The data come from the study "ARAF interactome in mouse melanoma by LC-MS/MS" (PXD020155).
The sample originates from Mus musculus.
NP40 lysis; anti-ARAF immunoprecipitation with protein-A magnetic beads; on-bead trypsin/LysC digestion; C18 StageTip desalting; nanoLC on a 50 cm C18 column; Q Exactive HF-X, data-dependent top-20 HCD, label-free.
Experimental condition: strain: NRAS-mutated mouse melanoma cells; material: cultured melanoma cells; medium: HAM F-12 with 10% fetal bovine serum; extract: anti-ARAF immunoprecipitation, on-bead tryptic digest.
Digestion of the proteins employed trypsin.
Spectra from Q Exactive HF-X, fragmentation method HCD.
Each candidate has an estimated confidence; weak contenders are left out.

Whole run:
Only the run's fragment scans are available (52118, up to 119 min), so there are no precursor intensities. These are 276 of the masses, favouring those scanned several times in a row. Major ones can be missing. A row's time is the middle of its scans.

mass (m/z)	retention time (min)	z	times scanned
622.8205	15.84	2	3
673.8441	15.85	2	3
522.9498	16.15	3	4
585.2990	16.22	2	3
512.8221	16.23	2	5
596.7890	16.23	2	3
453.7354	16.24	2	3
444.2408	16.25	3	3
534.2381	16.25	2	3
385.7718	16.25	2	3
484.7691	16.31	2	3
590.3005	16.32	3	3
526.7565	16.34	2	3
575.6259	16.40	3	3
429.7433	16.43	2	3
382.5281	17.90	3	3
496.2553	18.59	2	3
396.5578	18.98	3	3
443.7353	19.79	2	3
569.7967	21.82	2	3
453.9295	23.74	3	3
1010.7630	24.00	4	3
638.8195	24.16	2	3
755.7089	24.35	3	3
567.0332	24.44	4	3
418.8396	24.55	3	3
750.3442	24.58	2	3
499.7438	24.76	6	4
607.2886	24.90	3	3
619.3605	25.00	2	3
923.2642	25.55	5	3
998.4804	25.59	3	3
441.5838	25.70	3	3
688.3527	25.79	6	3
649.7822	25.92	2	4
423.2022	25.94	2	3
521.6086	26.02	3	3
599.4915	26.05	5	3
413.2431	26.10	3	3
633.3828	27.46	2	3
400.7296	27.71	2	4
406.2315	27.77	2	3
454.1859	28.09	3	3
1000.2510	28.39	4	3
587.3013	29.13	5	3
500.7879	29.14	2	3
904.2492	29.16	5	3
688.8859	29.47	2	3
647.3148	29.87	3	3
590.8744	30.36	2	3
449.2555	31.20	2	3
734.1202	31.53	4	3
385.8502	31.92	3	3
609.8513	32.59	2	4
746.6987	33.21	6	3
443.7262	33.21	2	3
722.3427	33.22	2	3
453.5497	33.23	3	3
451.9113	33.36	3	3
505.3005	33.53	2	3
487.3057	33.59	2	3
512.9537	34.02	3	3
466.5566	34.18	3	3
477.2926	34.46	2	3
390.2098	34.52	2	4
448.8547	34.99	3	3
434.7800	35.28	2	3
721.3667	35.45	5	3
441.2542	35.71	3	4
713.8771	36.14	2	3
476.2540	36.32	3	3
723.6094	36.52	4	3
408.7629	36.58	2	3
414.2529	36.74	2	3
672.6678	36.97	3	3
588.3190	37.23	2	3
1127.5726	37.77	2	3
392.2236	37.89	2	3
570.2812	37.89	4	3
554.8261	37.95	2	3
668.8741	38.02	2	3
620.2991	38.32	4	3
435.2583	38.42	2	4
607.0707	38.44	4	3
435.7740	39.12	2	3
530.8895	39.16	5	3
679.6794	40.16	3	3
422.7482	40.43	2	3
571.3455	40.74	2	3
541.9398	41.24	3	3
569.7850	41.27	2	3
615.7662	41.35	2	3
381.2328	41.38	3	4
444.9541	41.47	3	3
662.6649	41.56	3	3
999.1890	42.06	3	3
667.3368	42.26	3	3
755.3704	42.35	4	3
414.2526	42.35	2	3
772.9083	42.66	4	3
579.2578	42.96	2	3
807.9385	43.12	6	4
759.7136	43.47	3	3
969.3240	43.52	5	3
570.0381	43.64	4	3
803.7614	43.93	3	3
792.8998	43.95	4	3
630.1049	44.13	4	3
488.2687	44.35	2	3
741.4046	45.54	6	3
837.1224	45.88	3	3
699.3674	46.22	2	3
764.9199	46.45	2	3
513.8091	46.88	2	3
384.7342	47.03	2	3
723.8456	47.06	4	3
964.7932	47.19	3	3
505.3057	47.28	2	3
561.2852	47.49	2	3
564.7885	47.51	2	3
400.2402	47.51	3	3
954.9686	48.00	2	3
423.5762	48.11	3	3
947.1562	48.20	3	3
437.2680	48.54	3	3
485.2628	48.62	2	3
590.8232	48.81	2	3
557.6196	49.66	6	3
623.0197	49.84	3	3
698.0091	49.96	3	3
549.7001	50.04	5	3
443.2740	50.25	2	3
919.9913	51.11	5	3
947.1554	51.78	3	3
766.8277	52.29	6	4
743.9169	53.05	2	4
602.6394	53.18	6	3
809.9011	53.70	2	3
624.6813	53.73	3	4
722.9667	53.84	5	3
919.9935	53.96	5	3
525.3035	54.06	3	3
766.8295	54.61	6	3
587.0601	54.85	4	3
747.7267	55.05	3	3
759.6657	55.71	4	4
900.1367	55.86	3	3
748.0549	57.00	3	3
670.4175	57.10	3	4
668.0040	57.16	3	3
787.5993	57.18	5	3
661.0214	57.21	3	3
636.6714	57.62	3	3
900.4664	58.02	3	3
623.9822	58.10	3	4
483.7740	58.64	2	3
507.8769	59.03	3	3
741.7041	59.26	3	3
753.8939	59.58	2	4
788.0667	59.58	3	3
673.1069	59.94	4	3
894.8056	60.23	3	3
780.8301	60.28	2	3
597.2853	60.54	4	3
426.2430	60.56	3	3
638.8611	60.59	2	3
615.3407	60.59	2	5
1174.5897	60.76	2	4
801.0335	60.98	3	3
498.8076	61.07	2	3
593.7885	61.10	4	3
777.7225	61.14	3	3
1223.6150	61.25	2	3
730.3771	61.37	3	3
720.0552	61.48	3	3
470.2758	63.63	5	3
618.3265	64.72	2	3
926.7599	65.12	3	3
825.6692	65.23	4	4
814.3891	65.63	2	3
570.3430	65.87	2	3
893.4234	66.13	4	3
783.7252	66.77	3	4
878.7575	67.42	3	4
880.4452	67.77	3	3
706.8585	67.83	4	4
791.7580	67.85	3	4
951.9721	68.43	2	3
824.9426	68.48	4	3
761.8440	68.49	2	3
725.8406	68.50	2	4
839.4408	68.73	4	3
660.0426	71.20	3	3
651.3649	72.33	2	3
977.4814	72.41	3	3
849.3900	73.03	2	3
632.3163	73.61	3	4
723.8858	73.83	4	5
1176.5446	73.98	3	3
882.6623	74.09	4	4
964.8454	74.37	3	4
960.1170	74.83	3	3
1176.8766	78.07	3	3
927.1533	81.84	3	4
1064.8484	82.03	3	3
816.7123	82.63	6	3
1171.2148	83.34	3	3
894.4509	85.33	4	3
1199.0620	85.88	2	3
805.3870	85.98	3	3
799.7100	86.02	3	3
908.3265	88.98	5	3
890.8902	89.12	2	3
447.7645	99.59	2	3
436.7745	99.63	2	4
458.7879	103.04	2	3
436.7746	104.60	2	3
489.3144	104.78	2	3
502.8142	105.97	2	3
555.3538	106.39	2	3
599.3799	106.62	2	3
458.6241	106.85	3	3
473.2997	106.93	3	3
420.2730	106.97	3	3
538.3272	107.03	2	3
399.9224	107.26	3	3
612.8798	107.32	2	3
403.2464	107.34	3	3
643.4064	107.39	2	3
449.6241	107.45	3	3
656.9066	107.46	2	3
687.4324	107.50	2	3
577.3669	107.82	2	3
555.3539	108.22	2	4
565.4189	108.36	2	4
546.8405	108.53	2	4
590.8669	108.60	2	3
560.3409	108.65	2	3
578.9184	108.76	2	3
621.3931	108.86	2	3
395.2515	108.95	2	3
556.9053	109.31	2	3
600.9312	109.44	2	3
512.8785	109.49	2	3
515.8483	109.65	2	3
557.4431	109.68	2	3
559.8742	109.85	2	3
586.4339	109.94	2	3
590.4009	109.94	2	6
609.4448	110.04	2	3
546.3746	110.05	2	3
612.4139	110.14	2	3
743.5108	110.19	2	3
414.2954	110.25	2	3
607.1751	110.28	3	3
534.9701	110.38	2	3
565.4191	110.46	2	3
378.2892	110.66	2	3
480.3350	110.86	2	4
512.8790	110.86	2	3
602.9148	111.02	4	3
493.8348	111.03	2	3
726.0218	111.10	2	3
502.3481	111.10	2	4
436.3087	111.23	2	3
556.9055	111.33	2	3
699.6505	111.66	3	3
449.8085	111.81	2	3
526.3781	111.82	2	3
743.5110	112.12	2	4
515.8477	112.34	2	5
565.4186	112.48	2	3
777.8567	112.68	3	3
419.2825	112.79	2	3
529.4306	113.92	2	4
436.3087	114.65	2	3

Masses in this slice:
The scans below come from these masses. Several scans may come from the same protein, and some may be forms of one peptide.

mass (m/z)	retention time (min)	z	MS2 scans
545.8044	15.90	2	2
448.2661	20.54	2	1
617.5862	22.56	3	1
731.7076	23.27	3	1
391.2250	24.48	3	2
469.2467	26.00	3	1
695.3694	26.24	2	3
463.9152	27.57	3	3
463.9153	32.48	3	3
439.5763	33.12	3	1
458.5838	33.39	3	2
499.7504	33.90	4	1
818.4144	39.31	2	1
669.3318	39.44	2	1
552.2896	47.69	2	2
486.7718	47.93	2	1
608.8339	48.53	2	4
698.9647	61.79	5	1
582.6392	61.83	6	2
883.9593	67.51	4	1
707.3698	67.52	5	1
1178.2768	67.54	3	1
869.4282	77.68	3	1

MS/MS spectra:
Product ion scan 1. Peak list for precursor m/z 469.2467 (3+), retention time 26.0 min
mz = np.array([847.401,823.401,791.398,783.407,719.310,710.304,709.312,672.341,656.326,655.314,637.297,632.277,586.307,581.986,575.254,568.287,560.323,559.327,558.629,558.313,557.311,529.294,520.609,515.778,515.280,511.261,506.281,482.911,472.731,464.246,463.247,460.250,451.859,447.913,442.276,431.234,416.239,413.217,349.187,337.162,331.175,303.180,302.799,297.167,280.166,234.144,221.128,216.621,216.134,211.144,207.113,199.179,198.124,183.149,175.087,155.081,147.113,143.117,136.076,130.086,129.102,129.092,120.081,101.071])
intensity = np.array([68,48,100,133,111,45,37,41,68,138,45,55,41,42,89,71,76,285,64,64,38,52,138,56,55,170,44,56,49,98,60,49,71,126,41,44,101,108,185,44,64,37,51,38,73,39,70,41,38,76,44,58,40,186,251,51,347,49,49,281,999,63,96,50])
Proposed sequence: GM[Oxidation]RVDGSKPIW[Oxidation]K 90%
Source protein: FMR1-interacting protein NUFIP2 (Nufip2, Q5F2E7)
Annotation:
129.102 y1-H2O
130.086 y1-NH3
147.113 y1
280.166 y4(2+)
297.167 b3-CH4SO
331.175 y2-H2O
349.187 y2
413.217 internal PIW[Oxidation]
416.239 y7(2+)
447.913 p-CH4SO(3+)
463.247 p-H2O(3+)
472.731 b9(2+)
511.261 b5-CH4SO
559.327 y4
575.254 b5
632.277 b6
655.314 b7-CH4SO
719.310 b7
783.407 b8-CH4SO
847.401 b8

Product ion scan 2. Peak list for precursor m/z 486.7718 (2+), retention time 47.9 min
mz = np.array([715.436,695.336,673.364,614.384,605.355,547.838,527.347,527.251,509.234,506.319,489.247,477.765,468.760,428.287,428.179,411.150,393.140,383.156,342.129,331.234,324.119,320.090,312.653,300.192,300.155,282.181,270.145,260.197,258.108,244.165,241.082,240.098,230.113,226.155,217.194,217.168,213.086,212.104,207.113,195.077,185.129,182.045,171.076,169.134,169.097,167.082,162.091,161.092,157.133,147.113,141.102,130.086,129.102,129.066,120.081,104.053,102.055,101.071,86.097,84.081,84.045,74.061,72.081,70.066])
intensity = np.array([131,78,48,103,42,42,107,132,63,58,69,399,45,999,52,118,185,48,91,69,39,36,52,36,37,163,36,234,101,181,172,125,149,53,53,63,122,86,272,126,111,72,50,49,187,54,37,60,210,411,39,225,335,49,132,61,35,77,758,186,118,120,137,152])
Proposed sequence: QETSVPALK 99%
Source protein: FMR1-interacting protein NUFIP2 (Nufip2, Q5F2E7)
Annotation:
70.066 immonium P
72.081 immonium V
74.061 immonium T
84.045 immonium E-H2O
84.081 immonium K-NH3
86.097 immonium L/I
101.071 a1
102.055 immonium E
129.102 y1-H2O
130.086 y1-NH3
141.102 internal PA-CO
147.113 y1
157.133 internal AL-CO
169.097 internal PA
185.129 internal AL
230.113 a2
240.098 b2-H2O
241.082 b2-NH3
258.108 b2
260.197 y2
282.181 internal PAL
331.234 y3
342.129 b3-NH3
428.179 b4-H2O
428.287 y4
477.765 p-H2O(2+)
527.251 b5-H2O
614.384 y6
695.336 b7-H2O
715.436 y7

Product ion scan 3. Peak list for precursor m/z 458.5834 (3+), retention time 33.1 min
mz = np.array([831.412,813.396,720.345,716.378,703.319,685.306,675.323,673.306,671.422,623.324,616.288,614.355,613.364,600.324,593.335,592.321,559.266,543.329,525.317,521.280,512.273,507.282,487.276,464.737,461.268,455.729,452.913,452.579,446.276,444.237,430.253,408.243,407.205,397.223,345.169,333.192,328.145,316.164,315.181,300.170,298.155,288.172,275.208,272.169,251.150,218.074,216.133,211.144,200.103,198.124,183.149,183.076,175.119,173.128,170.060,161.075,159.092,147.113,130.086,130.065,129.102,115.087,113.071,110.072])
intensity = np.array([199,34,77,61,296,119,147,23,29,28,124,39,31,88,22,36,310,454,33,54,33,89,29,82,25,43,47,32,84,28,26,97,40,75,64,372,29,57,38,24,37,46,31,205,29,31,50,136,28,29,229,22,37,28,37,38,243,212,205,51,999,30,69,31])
Proposed sequence: GMRVDGSKPIWK 99%
Source protein: FMR1-interacting protein NUFIP2 (Nufip2, Q5F2E7)
Annotation:
129.102 y1-H2O
130.086 y1-NH3
147.113 y1
159.092 immonium W
161.075 a2
183.149 internal PI-CO
198.124 internal SK-H2O
211.144 internal PI
216.133 internal SK
272.169 y4(2+)
300.170 internal IW
315.181 y2-H2O
316.164 y2-NH3
328.145 b3-NH3
333.192 y2
345.169 b3
397.223 internal PIW
407.205 b8-H2O(2+)
408.243 y7(2+)
444.237 b4
446.276 y3
452.579 p-H2O(3+)
452.913 p-H2O(3+) M+1
455.729 b9-H2O(2+)
464.737 b9(2+)
512.273 b10-H2O(2+)
521.280 b10(2+)
525.317 y4-H2O
543.329 y4
559.266 b5
593.335 y10(2+)
616.288 b6
671.422 y5
675.323 a7
685.306 b7-H2O
703.319 b7
813.396 b8-H2O
831.412 b8

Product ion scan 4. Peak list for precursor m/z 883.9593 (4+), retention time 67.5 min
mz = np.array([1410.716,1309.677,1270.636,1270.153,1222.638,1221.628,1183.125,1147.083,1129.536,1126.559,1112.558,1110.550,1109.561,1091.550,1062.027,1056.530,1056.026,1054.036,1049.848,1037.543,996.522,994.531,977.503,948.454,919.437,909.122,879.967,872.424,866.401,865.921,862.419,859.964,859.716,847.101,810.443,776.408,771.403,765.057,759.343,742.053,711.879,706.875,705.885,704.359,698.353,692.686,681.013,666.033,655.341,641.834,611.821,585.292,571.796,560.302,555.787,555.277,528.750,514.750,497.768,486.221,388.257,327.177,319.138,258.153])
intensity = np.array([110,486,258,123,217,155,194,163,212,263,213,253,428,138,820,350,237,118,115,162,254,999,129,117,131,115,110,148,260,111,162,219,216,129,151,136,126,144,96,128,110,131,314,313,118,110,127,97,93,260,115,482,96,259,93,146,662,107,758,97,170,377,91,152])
Proposed sequence: RTS[Phospho]PQVLGHILKPGTTESGALSLDPSHIGDLQK 95%
Source protein: FMR1-interacting protein NUFIP2 (Nufip2, Q5F2E7)
Annotation:
258.153 b2
327.177 b3-H3PO4
388.257 y3
486.221 internal PGTTE
497.768 y9(2+)
528.750 b9(2+)
555.277 y10(2+)
560.302 y5
585.292 b10(2+)
611.821 y11(2+)
641.834 b11(2+)
655.341 y12(2+)
704.359 b20(3+)
705.885 b12(2+)
711.879 y13(2+)
742.053 b21(3+)
810.443 y7
847.101 b24(3+)
862.419 b7
919.437 b8
977.503 y9-NH3
994.531 y9
1056.026 b20(2+)
1056.530 b20(2+) M+1
1062.027 y21(2+)
1091.550 y10-H2O
1109.561 y10
1112.558 b21(2+)
1147.083 b22-H2O(2+)
1222.638 y11
1270.153 b24(2+)
1309.677 y12

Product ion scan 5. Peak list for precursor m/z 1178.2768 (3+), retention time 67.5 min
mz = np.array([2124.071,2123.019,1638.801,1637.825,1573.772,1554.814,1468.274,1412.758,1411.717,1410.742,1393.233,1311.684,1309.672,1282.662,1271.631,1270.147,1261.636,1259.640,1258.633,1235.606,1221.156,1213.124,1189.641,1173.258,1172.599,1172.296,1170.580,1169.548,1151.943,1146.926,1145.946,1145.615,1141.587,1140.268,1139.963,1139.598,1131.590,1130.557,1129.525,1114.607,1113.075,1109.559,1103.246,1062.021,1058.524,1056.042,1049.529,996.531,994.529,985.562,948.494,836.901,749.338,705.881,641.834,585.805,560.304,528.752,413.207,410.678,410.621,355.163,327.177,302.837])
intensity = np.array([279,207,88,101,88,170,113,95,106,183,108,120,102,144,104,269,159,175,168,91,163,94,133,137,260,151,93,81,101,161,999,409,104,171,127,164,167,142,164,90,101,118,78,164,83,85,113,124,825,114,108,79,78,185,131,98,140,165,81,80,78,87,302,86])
The same neutral mass as scan 4, in a different charge state and at about the same time. The peaks in common include scan 4's b12(2+), b20(2+), b24(2+), y5, y9, y10, y12 and y21(2+).
Proposed sequence: RTS[Phospho]PQVLGHILKPGTTESGALSLDPSHIGDLQK 85%; RT[Phospho]SPQVLGHILKPGTTESGALSLDPSHIGDLQK 5%
Source protein: FMR1-interacting protein NUFIP2 (Nufip2, Q5F2E7)
Annotation, taking the likeliest candidate:
327.177 b3-H3PO4
528.752 b9(2+)
560.304 y5
641.834 b11(2+)
705.881 b12(2+)
749.338 b6
948.494 b17(2+)
994.529 y9
1056.042 b20(2+)
1062.021 y21(2+)
1109.559 y10
1145.615 p-H3PO4(3+)
1145.946 p-H3PO4(3+) M+1
1172.599 p-NH3(3+)
1221.156 b24-H3PO4(2+)
1261.636 b24-NH3(2+)
1270.147 b24(2+)
1282.662 b11
1309.672 y12
1410.742 b12
1554.814 y30(2+)
1637.825 y16
2123.019 y21

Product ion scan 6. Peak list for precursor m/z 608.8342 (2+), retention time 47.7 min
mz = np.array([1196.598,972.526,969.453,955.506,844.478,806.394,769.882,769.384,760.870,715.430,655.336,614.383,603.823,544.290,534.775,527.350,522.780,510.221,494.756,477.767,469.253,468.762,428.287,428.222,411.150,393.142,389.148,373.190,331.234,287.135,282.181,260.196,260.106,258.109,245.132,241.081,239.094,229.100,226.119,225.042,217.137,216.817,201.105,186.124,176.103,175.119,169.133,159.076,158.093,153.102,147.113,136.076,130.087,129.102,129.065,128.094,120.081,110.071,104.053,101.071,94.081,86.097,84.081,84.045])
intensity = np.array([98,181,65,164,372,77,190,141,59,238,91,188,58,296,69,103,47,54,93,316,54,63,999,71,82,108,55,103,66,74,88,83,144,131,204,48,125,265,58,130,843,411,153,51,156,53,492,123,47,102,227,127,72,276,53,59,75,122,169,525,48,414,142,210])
Relative to scan 2, the neutral mass is about 244.12 Da heavier. Shared peaks include that scan's y1, y2, y3, y4, y6 and y7.
Proposed sequence: IMQETSVPALK 99%
Source protein: FMR1-interacting protein NUFIP2 (Nufip2, Q5F2E7)
Annotation:
84.045 immonium E-H2O
84.081 immonium K-NH3
86.097 immonium L/I
101.071 immonium Q
104.053 immonium M
129.102 y1-H2O
130.087 y1-NH3
147.113 y1
217.137 a2
245.132 b2
258.109 internal QE
260.106 internal MQ
260.196 y2
282.181 internal PAL
331.234 y3
373.190 b3
389.148 internal MQE
428.287 y4
477.767 y9-H2O(2+)
527.350 y5
614.383 y6
715.430 y7
844.478 y8
955.506 y9-NH3
972.526 y9

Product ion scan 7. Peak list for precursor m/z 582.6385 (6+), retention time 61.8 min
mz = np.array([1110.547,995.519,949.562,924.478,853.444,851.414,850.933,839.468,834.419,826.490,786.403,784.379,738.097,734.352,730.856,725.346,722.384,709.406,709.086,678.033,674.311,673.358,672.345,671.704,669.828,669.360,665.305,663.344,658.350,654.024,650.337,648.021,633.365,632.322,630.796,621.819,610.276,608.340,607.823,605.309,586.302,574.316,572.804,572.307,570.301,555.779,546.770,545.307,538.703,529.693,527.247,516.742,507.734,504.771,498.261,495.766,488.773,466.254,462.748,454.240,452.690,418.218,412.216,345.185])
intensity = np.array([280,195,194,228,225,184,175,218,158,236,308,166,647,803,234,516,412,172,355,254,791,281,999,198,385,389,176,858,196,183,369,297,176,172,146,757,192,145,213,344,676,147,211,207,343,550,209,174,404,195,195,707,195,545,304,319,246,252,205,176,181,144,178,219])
Proposed sequence: RTSPQVLGHILKPGTTESGALSLDPSHIGDLQK with a calcium ion in place of two protons (+37.947 Da); the site is not settled 40%
Source protein: FMR1-interacting protein NUFIP2 (Nufip2, Q5F2E7), if the peptide is right
Annotation:
345.185 b3
488.773 b9(2+)
507.734 y9-H2O(2+)
516.742 y9(2+)
545.307 b10(2+)
570.301 b5
630.796 y11(2+)
654.024 b19(3+)
665.305 y12-H2O(2+)
669.360 b6
674.311 y12(2+)
730.856 y13(2+)
839.468 b8

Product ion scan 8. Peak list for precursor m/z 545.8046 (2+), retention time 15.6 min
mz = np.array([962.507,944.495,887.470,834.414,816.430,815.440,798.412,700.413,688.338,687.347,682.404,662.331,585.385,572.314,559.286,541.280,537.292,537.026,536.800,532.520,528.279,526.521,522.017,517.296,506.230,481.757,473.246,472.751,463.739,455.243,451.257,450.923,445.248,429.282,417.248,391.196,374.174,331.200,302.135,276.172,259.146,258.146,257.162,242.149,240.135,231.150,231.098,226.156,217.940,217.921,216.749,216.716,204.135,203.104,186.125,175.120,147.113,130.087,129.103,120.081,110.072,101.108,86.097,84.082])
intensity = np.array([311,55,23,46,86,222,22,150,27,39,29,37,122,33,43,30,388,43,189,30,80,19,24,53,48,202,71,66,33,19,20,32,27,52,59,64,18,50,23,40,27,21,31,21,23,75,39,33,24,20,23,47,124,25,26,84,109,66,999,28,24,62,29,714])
Proposed sequence: KFDDRPKGK 99%
Source protein: FMR1-interacting protein NUFIP2 (Nufip2, Q5F2E7)
Annotation:
84.082 immonium K-NH3
101.108 a1
120.081 immonium F
129.103 y1-H2O
130.087 y1-NH3
147.113 y1
186.125 y2-H2O
204.135 y2
226.156 internal PK
259.146 b2-NH3
276.172 b2
374.174 b3-NH3
391.196 b3
429.282 y4
472.751 b8(2+)
473.246 y8-NH3(2+)
481.757 y8(2+)
506.230 b4
536.800 p-H2O(2+)
537.292 p-NH3(2+)
585.385 y5
662.331 b5
682.404 y6-H2O
700.413 y6
798.412 y7-NH3
815.440 y7
887.470 b7
944.495 b8
962.507 y8

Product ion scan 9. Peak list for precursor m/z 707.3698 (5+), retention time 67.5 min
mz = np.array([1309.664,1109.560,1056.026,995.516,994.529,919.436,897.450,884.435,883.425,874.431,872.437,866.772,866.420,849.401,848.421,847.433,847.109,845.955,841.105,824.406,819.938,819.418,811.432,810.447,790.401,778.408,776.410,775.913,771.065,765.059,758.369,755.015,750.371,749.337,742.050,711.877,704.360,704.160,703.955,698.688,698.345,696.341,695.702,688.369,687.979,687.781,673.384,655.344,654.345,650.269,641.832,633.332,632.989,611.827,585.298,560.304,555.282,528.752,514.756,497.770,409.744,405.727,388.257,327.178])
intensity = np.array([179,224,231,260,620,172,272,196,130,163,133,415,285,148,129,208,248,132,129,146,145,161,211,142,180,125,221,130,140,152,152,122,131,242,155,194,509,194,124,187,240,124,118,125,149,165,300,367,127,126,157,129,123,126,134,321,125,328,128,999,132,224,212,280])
The same neutral mass as scan 5, at another charge and at about the same time. The peaks in common include scan 5's b6, b9(2+), b11(2+), b20(2+), y5, y9, y10 and y12.
Proposed sequence: RTS[Phospho]PQVLGHILKPGTTESGALSLDPSHIGDLQK 90%; RT[Phospho]SPQVLGHILKPGTTESGALSLDPSHIGDLQK 10%
Source protein: FMR1-interacting protein NUFIP2 (Nufip2, Q5F2E7)
Annotation, taking the likeliest candidate:
327.178 b3-H3PO4
388.257 y3
405.727 y7(2+)
497.770 y9(2+)
528.752 b9(2+)
555.282 y10(2+)
560.304 y5
585.298 b10(2+)
611.827 y11(2+)
633.332 b11-NH3(2+)
641.832 b11(2+)
650.269 b5
655.344 y12(2+)
673.384 y6
687.781 p-H3PO4(5+)
687.979 p-H3PO4(5+) M+1
703.955 p-NH3(5+)
704.160 p-NH3(5+) M+1
704.360 b20(3+)
711.877 y13(2+)
742.050 b21(3+)
749.337 b6
771.065 b22(3+)
775.913 y15(2+)
776.410 y15(2+) M+1
810.447 y7
819.418 y16(2+)
847.109 b24(3+)
919.436 b8
994.529 y9
1056.026 b20(2+)
1109.560 y10
1309.664 y12

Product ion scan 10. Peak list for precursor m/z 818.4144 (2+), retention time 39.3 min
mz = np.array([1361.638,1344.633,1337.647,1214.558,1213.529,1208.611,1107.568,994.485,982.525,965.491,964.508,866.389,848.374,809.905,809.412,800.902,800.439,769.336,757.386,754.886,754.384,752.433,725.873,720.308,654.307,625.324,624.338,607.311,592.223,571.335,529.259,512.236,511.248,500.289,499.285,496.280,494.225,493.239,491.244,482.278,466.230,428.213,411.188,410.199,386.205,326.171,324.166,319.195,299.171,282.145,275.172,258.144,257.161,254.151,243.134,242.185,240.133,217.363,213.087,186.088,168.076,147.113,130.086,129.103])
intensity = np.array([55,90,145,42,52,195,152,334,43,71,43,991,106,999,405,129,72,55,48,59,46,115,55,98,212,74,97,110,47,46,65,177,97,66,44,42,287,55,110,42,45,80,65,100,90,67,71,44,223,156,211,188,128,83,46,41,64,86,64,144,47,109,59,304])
Proposed sequence: QGLETLKPDYSEQK 99%
Source protein: FMR1-interacting protein NUFIP2 (Nufip2, Q5F2E7)
Annotation:
129.103 y1-H2O
130.086 y1-NH3
147.113 y1
168.076 b2-H2O
186.088 b2
213.087 internal PD
242.185 internal LK
243.134 internal LE
257.161 y2-H2O
258.144 y2-NH3
275.172 y2
282.145 b3-NH3
299.171 b3
386.205 y3-H2O
410.199 b4-H2O
411.188 b4-NH3
428.213 b4
491.244 y4
511.248 b5-H2O
512.236 b5-NH3
529.259 b5
592.223 internal PDYSE
624.338 b6-H2O
625.324 b6-NH3
654.307 y5
725.873 y12(2+)
752.433 b7-H2O
754.384 y13(2+)
754.886 y13(2+) M+1
769.336 y6
809.412 p-H2O(2+)
809.905 p-NH3(2+)
848.374 y7-H2O
866.389 y7
964.508 b9-H2O
965.491 b9-NH3
982.525 b9
994.485 y8
1107.568 y9
1208.611 y10
1337.647 y11
1344.633 b12-NH3
1361.638 b12

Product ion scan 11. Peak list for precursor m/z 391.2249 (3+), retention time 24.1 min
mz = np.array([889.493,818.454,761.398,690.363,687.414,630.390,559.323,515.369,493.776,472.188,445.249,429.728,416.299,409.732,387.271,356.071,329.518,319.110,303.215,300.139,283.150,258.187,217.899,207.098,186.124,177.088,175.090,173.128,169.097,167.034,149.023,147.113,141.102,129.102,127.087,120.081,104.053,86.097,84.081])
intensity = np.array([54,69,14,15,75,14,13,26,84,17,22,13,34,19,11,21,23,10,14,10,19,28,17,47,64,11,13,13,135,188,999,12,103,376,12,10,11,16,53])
Proposed sequence: GKPAMGDVLRK 99%
Source protein: FMR1-interacting protein NUFIP2 (Nufip2, Q5F2E7)
Annotation:
84.081 immonium K-NH3
86.097 immonium L/I
104.053 immonium M
129.102 y1-H2O
147.113 y1
169.097 b2-NH3
186.124 b2
258.187 y4(2+)
300.139 internal PAM
303.215 y2
329.518 y9(3+)
409.732 y7(2+)
416.299 y3
445.249 y8(2+)
472.188 internal PAMGD
493.776 y9(2+)
515.369 y4
630.390 y5
687.414 y6
818.454 y7
889.493 y8

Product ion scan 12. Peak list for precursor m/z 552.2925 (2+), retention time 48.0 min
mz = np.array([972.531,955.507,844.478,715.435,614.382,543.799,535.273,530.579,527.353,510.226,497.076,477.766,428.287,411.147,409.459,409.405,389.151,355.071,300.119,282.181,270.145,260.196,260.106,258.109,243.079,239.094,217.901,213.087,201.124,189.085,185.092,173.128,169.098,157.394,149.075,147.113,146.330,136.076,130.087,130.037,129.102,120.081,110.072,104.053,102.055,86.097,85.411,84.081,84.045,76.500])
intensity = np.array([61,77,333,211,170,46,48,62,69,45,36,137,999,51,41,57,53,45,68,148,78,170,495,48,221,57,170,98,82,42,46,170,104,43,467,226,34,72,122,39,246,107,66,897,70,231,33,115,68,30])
Compared with scan 6, this peptide measures about 113.08 Da lighter. Recurring here: that scan's y1, y2, y4, y5, y6, y7, y8 and y9. Shifted by that mass: that scan's b3 to 260.106 (b2 here).
Proposed sequence: MQETSVPALK 99%
Source protein: FMR1-interacting protein NUFIP2 (Nufip2, Q5F2E7)
Annotation:
84.045 immonium E-H2O
84.081 immonium K-NH3
86.097 immonium L/I
102.055 immonium E
104.053 immonium M
129.102 y1-H2O
130.087 y1-NH3
147.113 y1
169.098 internal PA
189.085 internal TS
243.079 b2-NH3
258.109 internal QE
260.106 b2
260.196 y2
282.181 internal PAL
389.151 b3
428.287 y4
477.766 y9-H2O(2+)
527.353 y5
614.382 y6
715.435 y7
844.478 y8
955.507 y9-NH3
972.531 y9

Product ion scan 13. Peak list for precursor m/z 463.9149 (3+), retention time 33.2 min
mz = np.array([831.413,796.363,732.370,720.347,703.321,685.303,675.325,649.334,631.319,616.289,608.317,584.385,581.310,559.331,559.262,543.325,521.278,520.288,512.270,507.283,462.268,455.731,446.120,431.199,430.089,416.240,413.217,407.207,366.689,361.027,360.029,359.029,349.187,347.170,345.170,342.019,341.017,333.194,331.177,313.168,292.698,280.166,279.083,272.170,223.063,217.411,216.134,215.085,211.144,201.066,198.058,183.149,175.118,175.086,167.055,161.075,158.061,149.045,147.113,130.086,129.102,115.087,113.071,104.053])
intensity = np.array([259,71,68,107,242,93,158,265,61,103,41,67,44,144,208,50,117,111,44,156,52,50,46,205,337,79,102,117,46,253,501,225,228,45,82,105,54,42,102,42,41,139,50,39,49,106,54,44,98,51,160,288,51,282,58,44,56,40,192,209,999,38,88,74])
Compared with scan 1, the neutral mass is about 16.00 Da lighter. Shared peaks include that scan's y1, y2, y4, y4(2+) and y7(2+). Moved by the same mass: scan 1's b5 to 559.262, b6 to 616.289, b7 to 703.321, b8 to 831.413.
Proposed sequence: GMRVDGSKPIW[Oxidation]K 90%
Source protein: FMR1-interacting protein NUFIP2 (Nufip2, Q5F2E7)
Annotation:
104.053 immonium M
129.102 y1-H2O
130.086 y1-NH3
147.113 y1
161.075 a2
280.166 y4(2+)
331.177 y2-H2O
345.170 b3
349.187 y2
407.207 b8-H2O(2+)
413.217 internal PIW[Oxidation]
416.240 y7(2+)
455.731 b9-H2O(2+)
462.268 y3
512.270 b10-H2O(2+)
521.278 b10(2+)
559.262 b5
559.331 y4
616.289 b6
675.325 a7
685.303 b7-H2O
703.321 b7
831.413 b8

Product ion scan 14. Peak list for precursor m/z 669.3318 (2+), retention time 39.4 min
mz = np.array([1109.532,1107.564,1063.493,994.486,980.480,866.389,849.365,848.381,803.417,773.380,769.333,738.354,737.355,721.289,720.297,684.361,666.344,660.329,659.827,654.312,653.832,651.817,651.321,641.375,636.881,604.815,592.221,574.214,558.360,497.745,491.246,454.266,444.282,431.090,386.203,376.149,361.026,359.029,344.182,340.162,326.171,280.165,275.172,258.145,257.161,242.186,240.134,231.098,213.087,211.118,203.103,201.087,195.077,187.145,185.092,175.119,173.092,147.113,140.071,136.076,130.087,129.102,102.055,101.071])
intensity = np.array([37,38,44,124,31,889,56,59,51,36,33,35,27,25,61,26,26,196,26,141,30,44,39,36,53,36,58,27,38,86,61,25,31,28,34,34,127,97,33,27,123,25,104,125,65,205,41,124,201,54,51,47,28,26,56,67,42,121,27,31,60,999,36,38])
Against scan 10, this peptide measures about 298.17 Da lighter. Shared peaks include that scan's y1, y2, y4, y5, y6, y7, y8 and y9. Moved by the same mass: that scan's b5 to 231.098 (b2 here), b9 to 684.361 (b6 here), b12 to 1063.493 (b9 here).
Proposed sequence: ETLKPDYSEQK 99%
Source protein: FMR1-interacting protein NUFIP2 (Nufip2, Q5F2E7)
Annotation:
101.071 immonium Q
102.055 a1
129.102 y1-H2O
130.087 y1-NH3
136.076 immonium Y
147.113 y1
203.103 a2
213.087 b2-H2O
231.098 b2
242.186 internal LK
257.161 y2-H2O
258.145 y2-NH3
275.172 y2
326.171 b3-H2O
344.182 b3
376.149 internal PDY
386.203 y3-H2O
454.266 b4-H2O
491.246 y4
497.745 y8(2+)
592.221 internal PDYSE
604.815 y10(2+)
654.312 y5
660.329 p-H2O(2+)
666.344 b6-H2O
684.361 b6
769.333 y6
848.381 y7-H2O
849.365 y7-NH3
866.389 y7
994.486 y8
1063.493 b9
1107.564 y9

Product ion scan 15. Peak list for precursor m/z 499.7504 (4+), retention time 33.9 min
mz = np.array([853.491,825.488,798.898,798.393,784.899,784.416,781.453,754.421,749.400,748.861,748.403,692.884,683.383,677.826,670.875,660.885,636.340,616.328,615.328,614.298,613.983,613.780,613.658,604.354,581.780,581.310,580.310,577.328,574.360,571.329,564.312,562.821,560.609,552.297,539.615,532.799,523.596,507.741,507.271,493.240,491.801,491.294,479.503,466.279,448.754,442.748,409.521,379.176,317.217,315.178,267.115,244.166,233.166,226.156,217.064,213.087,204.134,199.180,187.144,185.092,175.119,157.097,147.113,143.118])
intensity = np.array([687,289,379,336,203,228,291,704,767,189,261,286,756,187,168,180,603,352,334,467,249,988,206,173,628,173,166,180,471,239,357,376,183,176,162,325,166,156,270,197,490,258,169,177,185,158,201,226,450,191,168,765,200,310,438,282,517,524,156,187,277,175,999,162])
Proposed sequence: QGLETLKPDYSEQKGM[Oxidation]R 90%
Source protein: FMR1-interacting protein NUFIP2 (Nufip2, Q5F2E7)
Annotation:
175.119 y1
315.178 y3-CH4SO
379.176 y3
409.521 y10(3+)
507.271 y4
507.741 y8(2+)
523.596 y13(3+)
571.329 y5-CH4SO
581.780 y10-CH4SO(2+)
613.780 y10(2+)
677.826 y11(2+)
784.899 y13(2+)

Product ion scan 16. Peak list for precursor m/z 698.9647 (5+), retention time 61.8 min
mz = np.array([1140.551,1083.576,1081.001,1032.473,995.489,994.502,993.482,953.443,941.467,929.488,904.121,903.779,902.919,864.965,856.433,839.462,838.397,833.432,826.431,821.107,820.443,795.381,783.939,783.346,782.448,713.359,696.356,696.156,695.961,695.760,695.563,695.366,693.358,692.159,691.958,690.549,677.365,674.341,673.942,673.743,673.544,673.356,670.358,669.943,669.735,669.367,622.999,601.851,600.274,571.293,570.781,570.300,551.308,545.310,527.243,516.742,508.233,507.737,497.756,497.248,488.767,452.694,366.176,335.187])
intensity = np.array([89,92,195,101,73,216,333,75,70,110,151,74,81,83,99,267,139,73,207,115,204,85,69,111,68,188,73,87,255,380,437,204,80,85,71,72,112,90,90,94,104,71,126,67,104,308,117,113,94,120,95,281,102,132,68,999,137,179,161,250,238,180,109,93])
Proposed sequence: RTSPQVLGHILKPGTTESGALSLDPSHIGDLQK and a calcium ion in place of two protons (+37.947 Da), position not fixed by the fragments 40%
Source protein: FMR1-interacting protein NUFIP2 (Nufip2, Q5F2E7), if the peptide is right
Annotation:
335.187 b6(2+)
488.767 b9(2+)
507.737 y9-H2O(2+)
516.742 y9(2+)
545.310 b10(2+)
570.300 b5
601.851 b11(2+)
669.367 b6
695.366 p-H2O(5+)
695.563 p-NH3(5+)
695.760 p-NH3(5+) M+1
695.961 p-NH3(5+) M+2
696.156 p-NH3(5+) M+3
782.448 b7
820.443 b24(3+)
838.397 y16(2+)
839.462 b8
902.919 y17(2+)
903.779 y26(3+)
904.121 y26(3+) M+1
953.443 y18(2+)
1032.473 y9
1081.001 y21(2+)

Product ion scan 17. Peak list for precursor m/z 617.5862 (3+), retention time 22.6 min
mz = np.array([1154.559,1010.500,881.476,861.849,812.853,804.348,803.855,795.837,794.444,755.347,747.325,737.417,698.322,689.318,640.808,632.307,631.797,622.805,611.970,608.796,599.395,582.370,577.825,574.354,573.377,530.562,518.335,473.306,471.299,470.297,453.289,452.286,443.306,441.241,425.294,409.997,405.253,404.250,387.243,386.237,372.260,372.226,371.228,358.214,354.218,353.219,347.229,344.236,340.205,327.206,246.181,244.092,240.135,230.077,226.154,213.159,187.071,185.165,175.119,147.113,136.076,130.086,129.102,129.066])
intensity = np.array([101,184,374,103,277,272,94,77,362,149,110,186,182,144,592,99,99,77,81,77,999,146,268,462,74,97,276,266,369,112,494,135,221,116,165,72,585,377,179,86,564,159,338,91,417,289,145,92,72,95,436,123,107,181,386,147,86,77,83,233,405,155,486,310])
Proposed sequence: GADNDGS[Phospho]GSESGYTTPKK 80%; GADNDGSGS[Phospho]ESGYTTPKK 20%
Source protein: FMR1-interacting protein NUFIP2 (Nufip2, Q5F2E7)
Annotation, taking the likeliest candidate:
129.066 b2
129.102 y1-H2O
130.086 y1-NH3
136.076 immonium Y
147.113 y1
244.092 b3
372.260 y3
441.241 y8(2+)
473.306 y4
574.354 y5
640.808 y13-H3PO4(2+)
698.322 y14-H3PO4(2+)
737.417 y6
747.325 y14(2+)
755.347 y15-H3PO4(2+)
794.444 y7
804.348 y15(2+)
812.853 y16-H3PO4(2+)
861.849 y16(2+)
881.476 y8
1010.500 y9
1154.559 y11

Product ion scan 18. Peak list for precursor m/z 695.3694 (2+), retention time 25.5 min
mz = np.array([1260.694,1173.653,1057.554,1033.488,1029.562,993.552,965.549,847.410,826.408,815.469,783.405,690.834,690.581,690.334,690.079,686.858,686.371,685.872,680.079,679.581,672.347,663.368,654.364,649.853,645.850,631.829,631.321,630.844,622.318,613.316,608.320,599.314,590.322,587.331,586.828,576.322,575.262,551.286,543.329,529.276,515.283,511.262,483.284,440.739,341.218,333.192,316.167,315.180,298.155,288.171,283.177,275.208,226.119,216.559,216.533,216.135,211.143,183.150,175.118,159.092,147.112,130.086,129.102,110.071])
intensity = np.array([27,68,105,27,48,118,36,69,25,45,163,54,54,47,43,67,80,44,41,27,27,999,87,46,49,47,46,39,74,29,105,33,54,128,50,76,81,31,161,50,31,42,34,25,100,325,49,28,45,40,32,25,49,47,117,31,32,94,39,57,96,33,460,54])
Relative to scan 1, this peptide measures about 15.99 Da lighter. Recurring here: that scan's b5, b8 and y1. Moved by the same mass: scan 1's y2 to 333.192, y4 to 543.329.
Proposed sequence: GM[Oxidation]RVDGSKPIWK 90%
Source protein: FMR1-interacting protein NUFIP2 (Nufip2, Q5F2E7)
Annotation:
129.102 y1-H2O
130.086 y1-NH3
147.112 y1
159.092 immonium W
315.180 y2-H2O
316.167 y2-NH3
333.192 y2
511.262 b5-CH4SO
515.283 y9(2+)
529.276 b10(2+)
543.329 y4
575.262 b5
613.316 b11-H2O(2+)
622.318 b11(2+)
663.368 p-CH4SO(2+)
686.371 p-H2O(2+)
686.858 p-NH3(2+)
783.405 b8-CH4SO
815.469 y7
847.410 b8
993.552 b10-CH4SO
1029.562 y9
1057.554 b10

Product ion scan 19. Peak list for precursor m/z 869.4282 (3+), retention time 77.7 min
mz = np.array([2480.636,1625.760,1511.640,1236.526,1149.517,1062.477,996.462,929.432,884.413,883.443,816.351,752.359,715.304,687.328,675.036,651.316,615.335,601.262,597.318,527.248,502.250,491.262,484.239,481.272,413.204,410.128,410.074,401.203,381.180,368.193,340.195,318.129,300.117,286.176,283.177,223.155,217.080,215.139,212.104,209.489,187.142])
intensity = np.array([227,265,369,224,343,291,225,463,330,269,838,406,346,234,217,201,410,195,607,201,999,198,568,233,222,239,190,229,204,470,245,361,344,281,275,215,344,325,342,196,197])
Proposed sequence: TDTIAIPNGVITSSSGYITNGYM[Oxidation]SK 99%
Source protein: FMR1-interacting protein NUFIP2 (Nufip2, Q5F2E7)
Annotation:
187.142 internal TI-CO
212.104 internal PN
215.139 internal TI
217.080 b2
286.176 internal TIA
300.117 b3-H2O
318.129 b3
368.193 internal PNGV
381.180 y3
401.203 internal DTIA
413.204 b4-H2O
481.272 internal PNGVI
484.239 b5-H2O
502.250 b5
597.318 b6-H2O
601.262 y5
615.335 b6
715.304 y6
816.351 y7
883.443 b9
929.432 y8
996.462 y19(2+)
1149.517 y10
1236.526 y11
1511.640 y14

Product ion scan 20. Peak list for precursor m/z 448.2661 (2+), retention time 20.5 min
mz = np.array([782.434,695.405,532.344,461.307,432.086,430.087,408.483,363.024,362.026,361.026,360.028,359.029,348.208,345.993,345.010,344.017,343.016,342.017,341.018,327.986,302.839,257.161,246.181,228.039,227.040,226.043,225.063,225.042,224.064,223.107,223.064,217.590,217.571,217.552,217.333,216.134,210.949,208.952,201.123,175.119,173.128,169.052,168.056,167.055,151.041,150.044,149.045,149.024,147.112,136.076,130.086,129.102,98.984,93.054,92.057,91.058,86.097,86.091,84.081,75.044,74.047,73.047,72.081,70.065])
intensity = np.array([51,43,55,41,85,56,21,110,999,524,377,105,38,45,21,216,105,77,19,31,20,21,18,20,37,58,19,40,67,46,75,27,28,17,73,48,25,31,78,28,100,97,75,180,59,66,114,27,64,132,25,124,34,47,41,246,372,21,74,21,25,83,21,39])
Proposed sequence: ISYASKVK 99%
Source protein: FMR1-interacting protein NUFIP2 (Nufip2, Q5F2E7)
Annotation:
72.081 immonium V
84.081 immonium K-NH3
86.097 immonium L/I
129.102 y1-H2O
130.086 y1-NH3
136.076 immonium Y
147.112 y1
173.128 a2
201.123 b2
246.181 y2
348.208 y6(2+)
461.307 y4
532.344 y5
695.405 y6
782.434 y7

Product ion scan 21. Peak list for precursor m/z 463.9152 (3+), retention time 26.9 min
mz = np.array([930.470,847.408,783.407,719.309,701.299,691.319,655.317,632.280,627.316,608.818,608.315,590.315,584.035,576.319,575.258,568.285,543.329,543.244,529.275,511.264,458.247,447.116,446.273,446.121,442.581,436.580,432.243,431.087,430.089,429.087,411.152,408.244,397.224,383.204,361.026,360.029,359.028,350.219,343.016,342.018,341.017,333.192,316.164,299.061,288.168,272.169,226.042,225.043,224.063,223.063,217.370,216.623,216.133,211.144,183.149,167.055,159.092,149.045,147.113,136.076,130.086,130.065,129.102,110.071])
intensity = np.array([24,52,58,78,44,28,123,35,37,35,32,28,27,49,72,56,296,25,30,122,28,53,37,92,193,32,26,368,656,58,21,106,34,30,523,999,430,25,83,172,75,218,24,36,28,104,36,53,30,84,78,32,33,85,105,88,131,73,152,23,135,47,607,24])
Same neutral mass as scan 18, in a different charge state. Shared peaks include scan 18's b5, b8, b10(2+), y1, y2 and y4.
Proposed sequence: GM[Oxidation]RVDGSKPIWK 99%
Source protein: FMR1-interacting protein NUFIP2 (Nufip2, Q5F2E7)
Annotation:
129.102 y1-H2O
130.086 y1-NH3
147.113 y1
159.092 immonium W
272.169 y4(2+)
316.164 y2-NH3
333.192 y2
397.224 internal PIW
408.244 y7(2+)
442.581 p-CH4SO(3+)
446.273 y3
458.247 p-NH3(3+)
511.264 b5-CH4SO
529.275 b10(2+)
543.329 y4
568.285 b6-CH4SO
575.258 b5
632.280 b6
655.317 b7-CH4SO
691.319 a7
701.299 b7-H2O
719.309 b7
783.407 b8-CH4SO
847.408 b8

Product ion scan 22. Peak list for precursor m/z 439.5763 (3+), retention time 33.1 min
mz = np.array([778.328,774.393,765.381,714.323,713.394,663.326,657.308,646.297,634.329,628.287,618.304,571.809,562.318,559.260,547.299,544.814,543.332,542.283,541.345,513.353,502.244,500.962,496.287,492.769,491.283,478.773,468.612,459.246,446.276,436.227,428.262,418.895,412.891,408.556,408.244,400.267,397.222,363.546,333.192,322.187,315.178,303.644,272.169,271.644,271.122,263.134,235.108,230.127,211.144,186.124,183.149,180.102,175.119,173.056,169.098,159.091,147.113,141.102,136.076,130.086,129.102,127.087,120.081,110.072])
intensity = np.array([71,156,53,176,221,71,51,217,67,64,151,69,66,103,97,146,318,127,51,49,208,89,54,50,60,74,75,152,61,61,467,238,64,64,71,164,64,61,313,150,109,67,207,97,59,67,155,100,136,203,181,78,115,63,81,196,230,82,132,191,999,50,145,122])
Relative to scan 3, the neutral mass is about 57.02 Da lighter. Recurring here: that scan's y1, y2, y3, y4, y4(2+) and y7(2+). Shifted by that mass, divided by the ion's charge: scan 3's b5 to 502.244 (b4 here), b6 to 559.260 (b5 here), b7 to 646.297 (b6 here), b8 to 774.393 (b7 here), b9(2+) to 436.227 (b8(2+) here).
Proposed sequence: MRVDGSKPIWK 99%
Source protein: FMR1-interacting protein NUFIP2 (Nufip2, Q5F2E7)
Annotation:
129.102 y1-H2O
130.086 y1-NH3
147.113 y1
159.091 immonium W
271.122 b2-NH3
272.169 y4(2+)
333.192 y2
397.222 internal PIW
408.244 y7(2+)
436.227 b8(2+)
446.276 y3
492.769 b9(2+)
502.244 b4
543.332 y4
559.260 b5
618.304 a6
628.287 b6-H2O
646.297 b6
774.393 b7

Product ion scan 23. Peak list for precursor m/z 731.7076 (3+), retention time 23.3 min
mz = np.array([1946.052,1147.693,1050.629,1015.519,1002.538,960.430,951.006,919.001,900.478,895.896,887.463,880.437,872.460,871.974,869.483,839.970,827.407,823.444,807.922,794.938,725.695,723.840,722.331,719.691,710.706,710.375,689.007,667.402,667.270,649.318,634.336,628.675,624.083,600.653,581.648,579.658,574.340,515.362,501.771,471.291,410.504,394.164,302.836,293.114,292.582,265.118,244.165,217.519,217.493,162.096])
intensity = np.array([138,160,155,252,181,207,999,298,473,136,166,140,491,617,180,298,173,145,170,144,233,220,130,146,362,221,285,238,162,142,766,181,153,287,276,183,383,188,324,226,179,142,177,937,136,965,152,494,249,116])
Proposed sequence: YETGPGGTSRGKPAM[Oxidation]GDVLRK 90%
Source protein: FMR1-interacting protein NUFIP2 (Nufip2, Q5F2E7)
Annotation:
265.118 a2
293.114 b2
394.164 b3
501.771 y9(2+)
515.362 y4
600.653 y18(3+)
634.336 y19(3+)
710.375 p-CH4SO(3+)
710.706 p-CH4SO(3+) M+1
725.695 p-H2O(3+)
794.938 y15(2+)
823.444 y16(2+)
839.970 y17-CH4SO(2+)
871.974 y17(2+)
887.463 y8-H2O
900.478 y18(2+)
919.001 y19-CH4SO(2+)
951.006 y19(2+)
1002.538 y9
1015.519 y20(2+)

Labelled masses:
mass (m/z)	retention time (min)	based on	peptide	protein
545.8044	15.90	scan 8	KFDDRPKGK	Nufip2
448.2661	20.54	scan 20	ISYASKVK	Nufip2
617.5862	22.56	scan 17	GADNDGS[Phospho]GSESGYTTPKK (site uncertain)	Nufip2
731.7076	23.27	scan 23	YETGPGGTSRGKPAM[Oxidation]GDVLRK	Nufip2
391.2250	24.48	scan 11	GKPAMGDVLRK	Nufip2
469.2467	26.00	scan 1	GM[Oxidation]RVDGSKPIW[Oxidation]K	Nufip2
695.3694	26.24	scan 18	GM[Oxidation]RVDGSKPIWK	Nufip2
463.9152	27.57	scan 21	GM[Oxidation]RVDGSKPIWK	Nufip2
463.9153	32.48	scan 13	GMRVDGSKPIW[Oxidation]K	Nufip2
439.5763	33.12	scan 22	MRVDGSKPIWK	Nufip2
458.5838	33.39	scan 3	GMRVDGSKPIWK	Nufip2
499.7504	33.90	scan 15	QGLETLKPDYSEQKGM[Oxidation]R	Nufip2
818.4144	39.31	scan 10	QGLETLKPDYSEQK	Nufip2
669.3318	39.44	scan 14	ETLKPDYSEQK	Nufip2
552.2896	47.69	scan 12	MQETSVPALK	Nufip2
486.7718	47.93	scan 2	QETSVPALK	Nufip2
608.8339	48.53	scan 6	IMQETSVPALK	Nufip2
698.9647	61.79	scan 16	RTSPQVLGHILKPGTTESGALSLDPSHIGDLQK + a calcium ion in place of two protons (+37.947 Da) (site open) (only a guess)	Nufip2, if the peptide is right
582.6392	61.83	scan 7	RTSPQVLGHILKPGTTESGALSLDPSHIGDLQK + a calcium ion in place of two protons (+37.947 Da) (site open) (only a guess)	Nufip2, if the peptide is right
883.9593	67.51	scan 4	RTS[Phospho]PQVLGHILKPGTTESGALSLDPSHIGDLQK	Nufip2
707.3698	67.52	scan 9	RTS[Phospho]PQVLGHILKPGTTESGALSLDPSHIGDLQK (site uncertain)	Nufip2
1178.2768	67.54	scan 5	RTS[Phospho]PQVLGHILKPGTTESGALSLDPSHIGDLQK (site uncertain)	Nufip2
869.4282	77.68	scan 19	TDTIAIPNGVITSSSGYITNGYM[Oxidation]SK	Nufip2

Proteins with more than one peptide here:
- Scans 1, 2, 3, 4, 5, 6, 8, 9, 10, 11, 12, 13, 14, 15, 17, 18, 19, 20, 21, 22 and 23: 15 peptides of FMR1-interacting protein NUFIP2 (Nufip2, Q5F2E7). These scans cover residues 182-224, 245-302, 314-322, 356-363 and 568-600 of its 692 residues. Scans 7 and 16 may belong here too.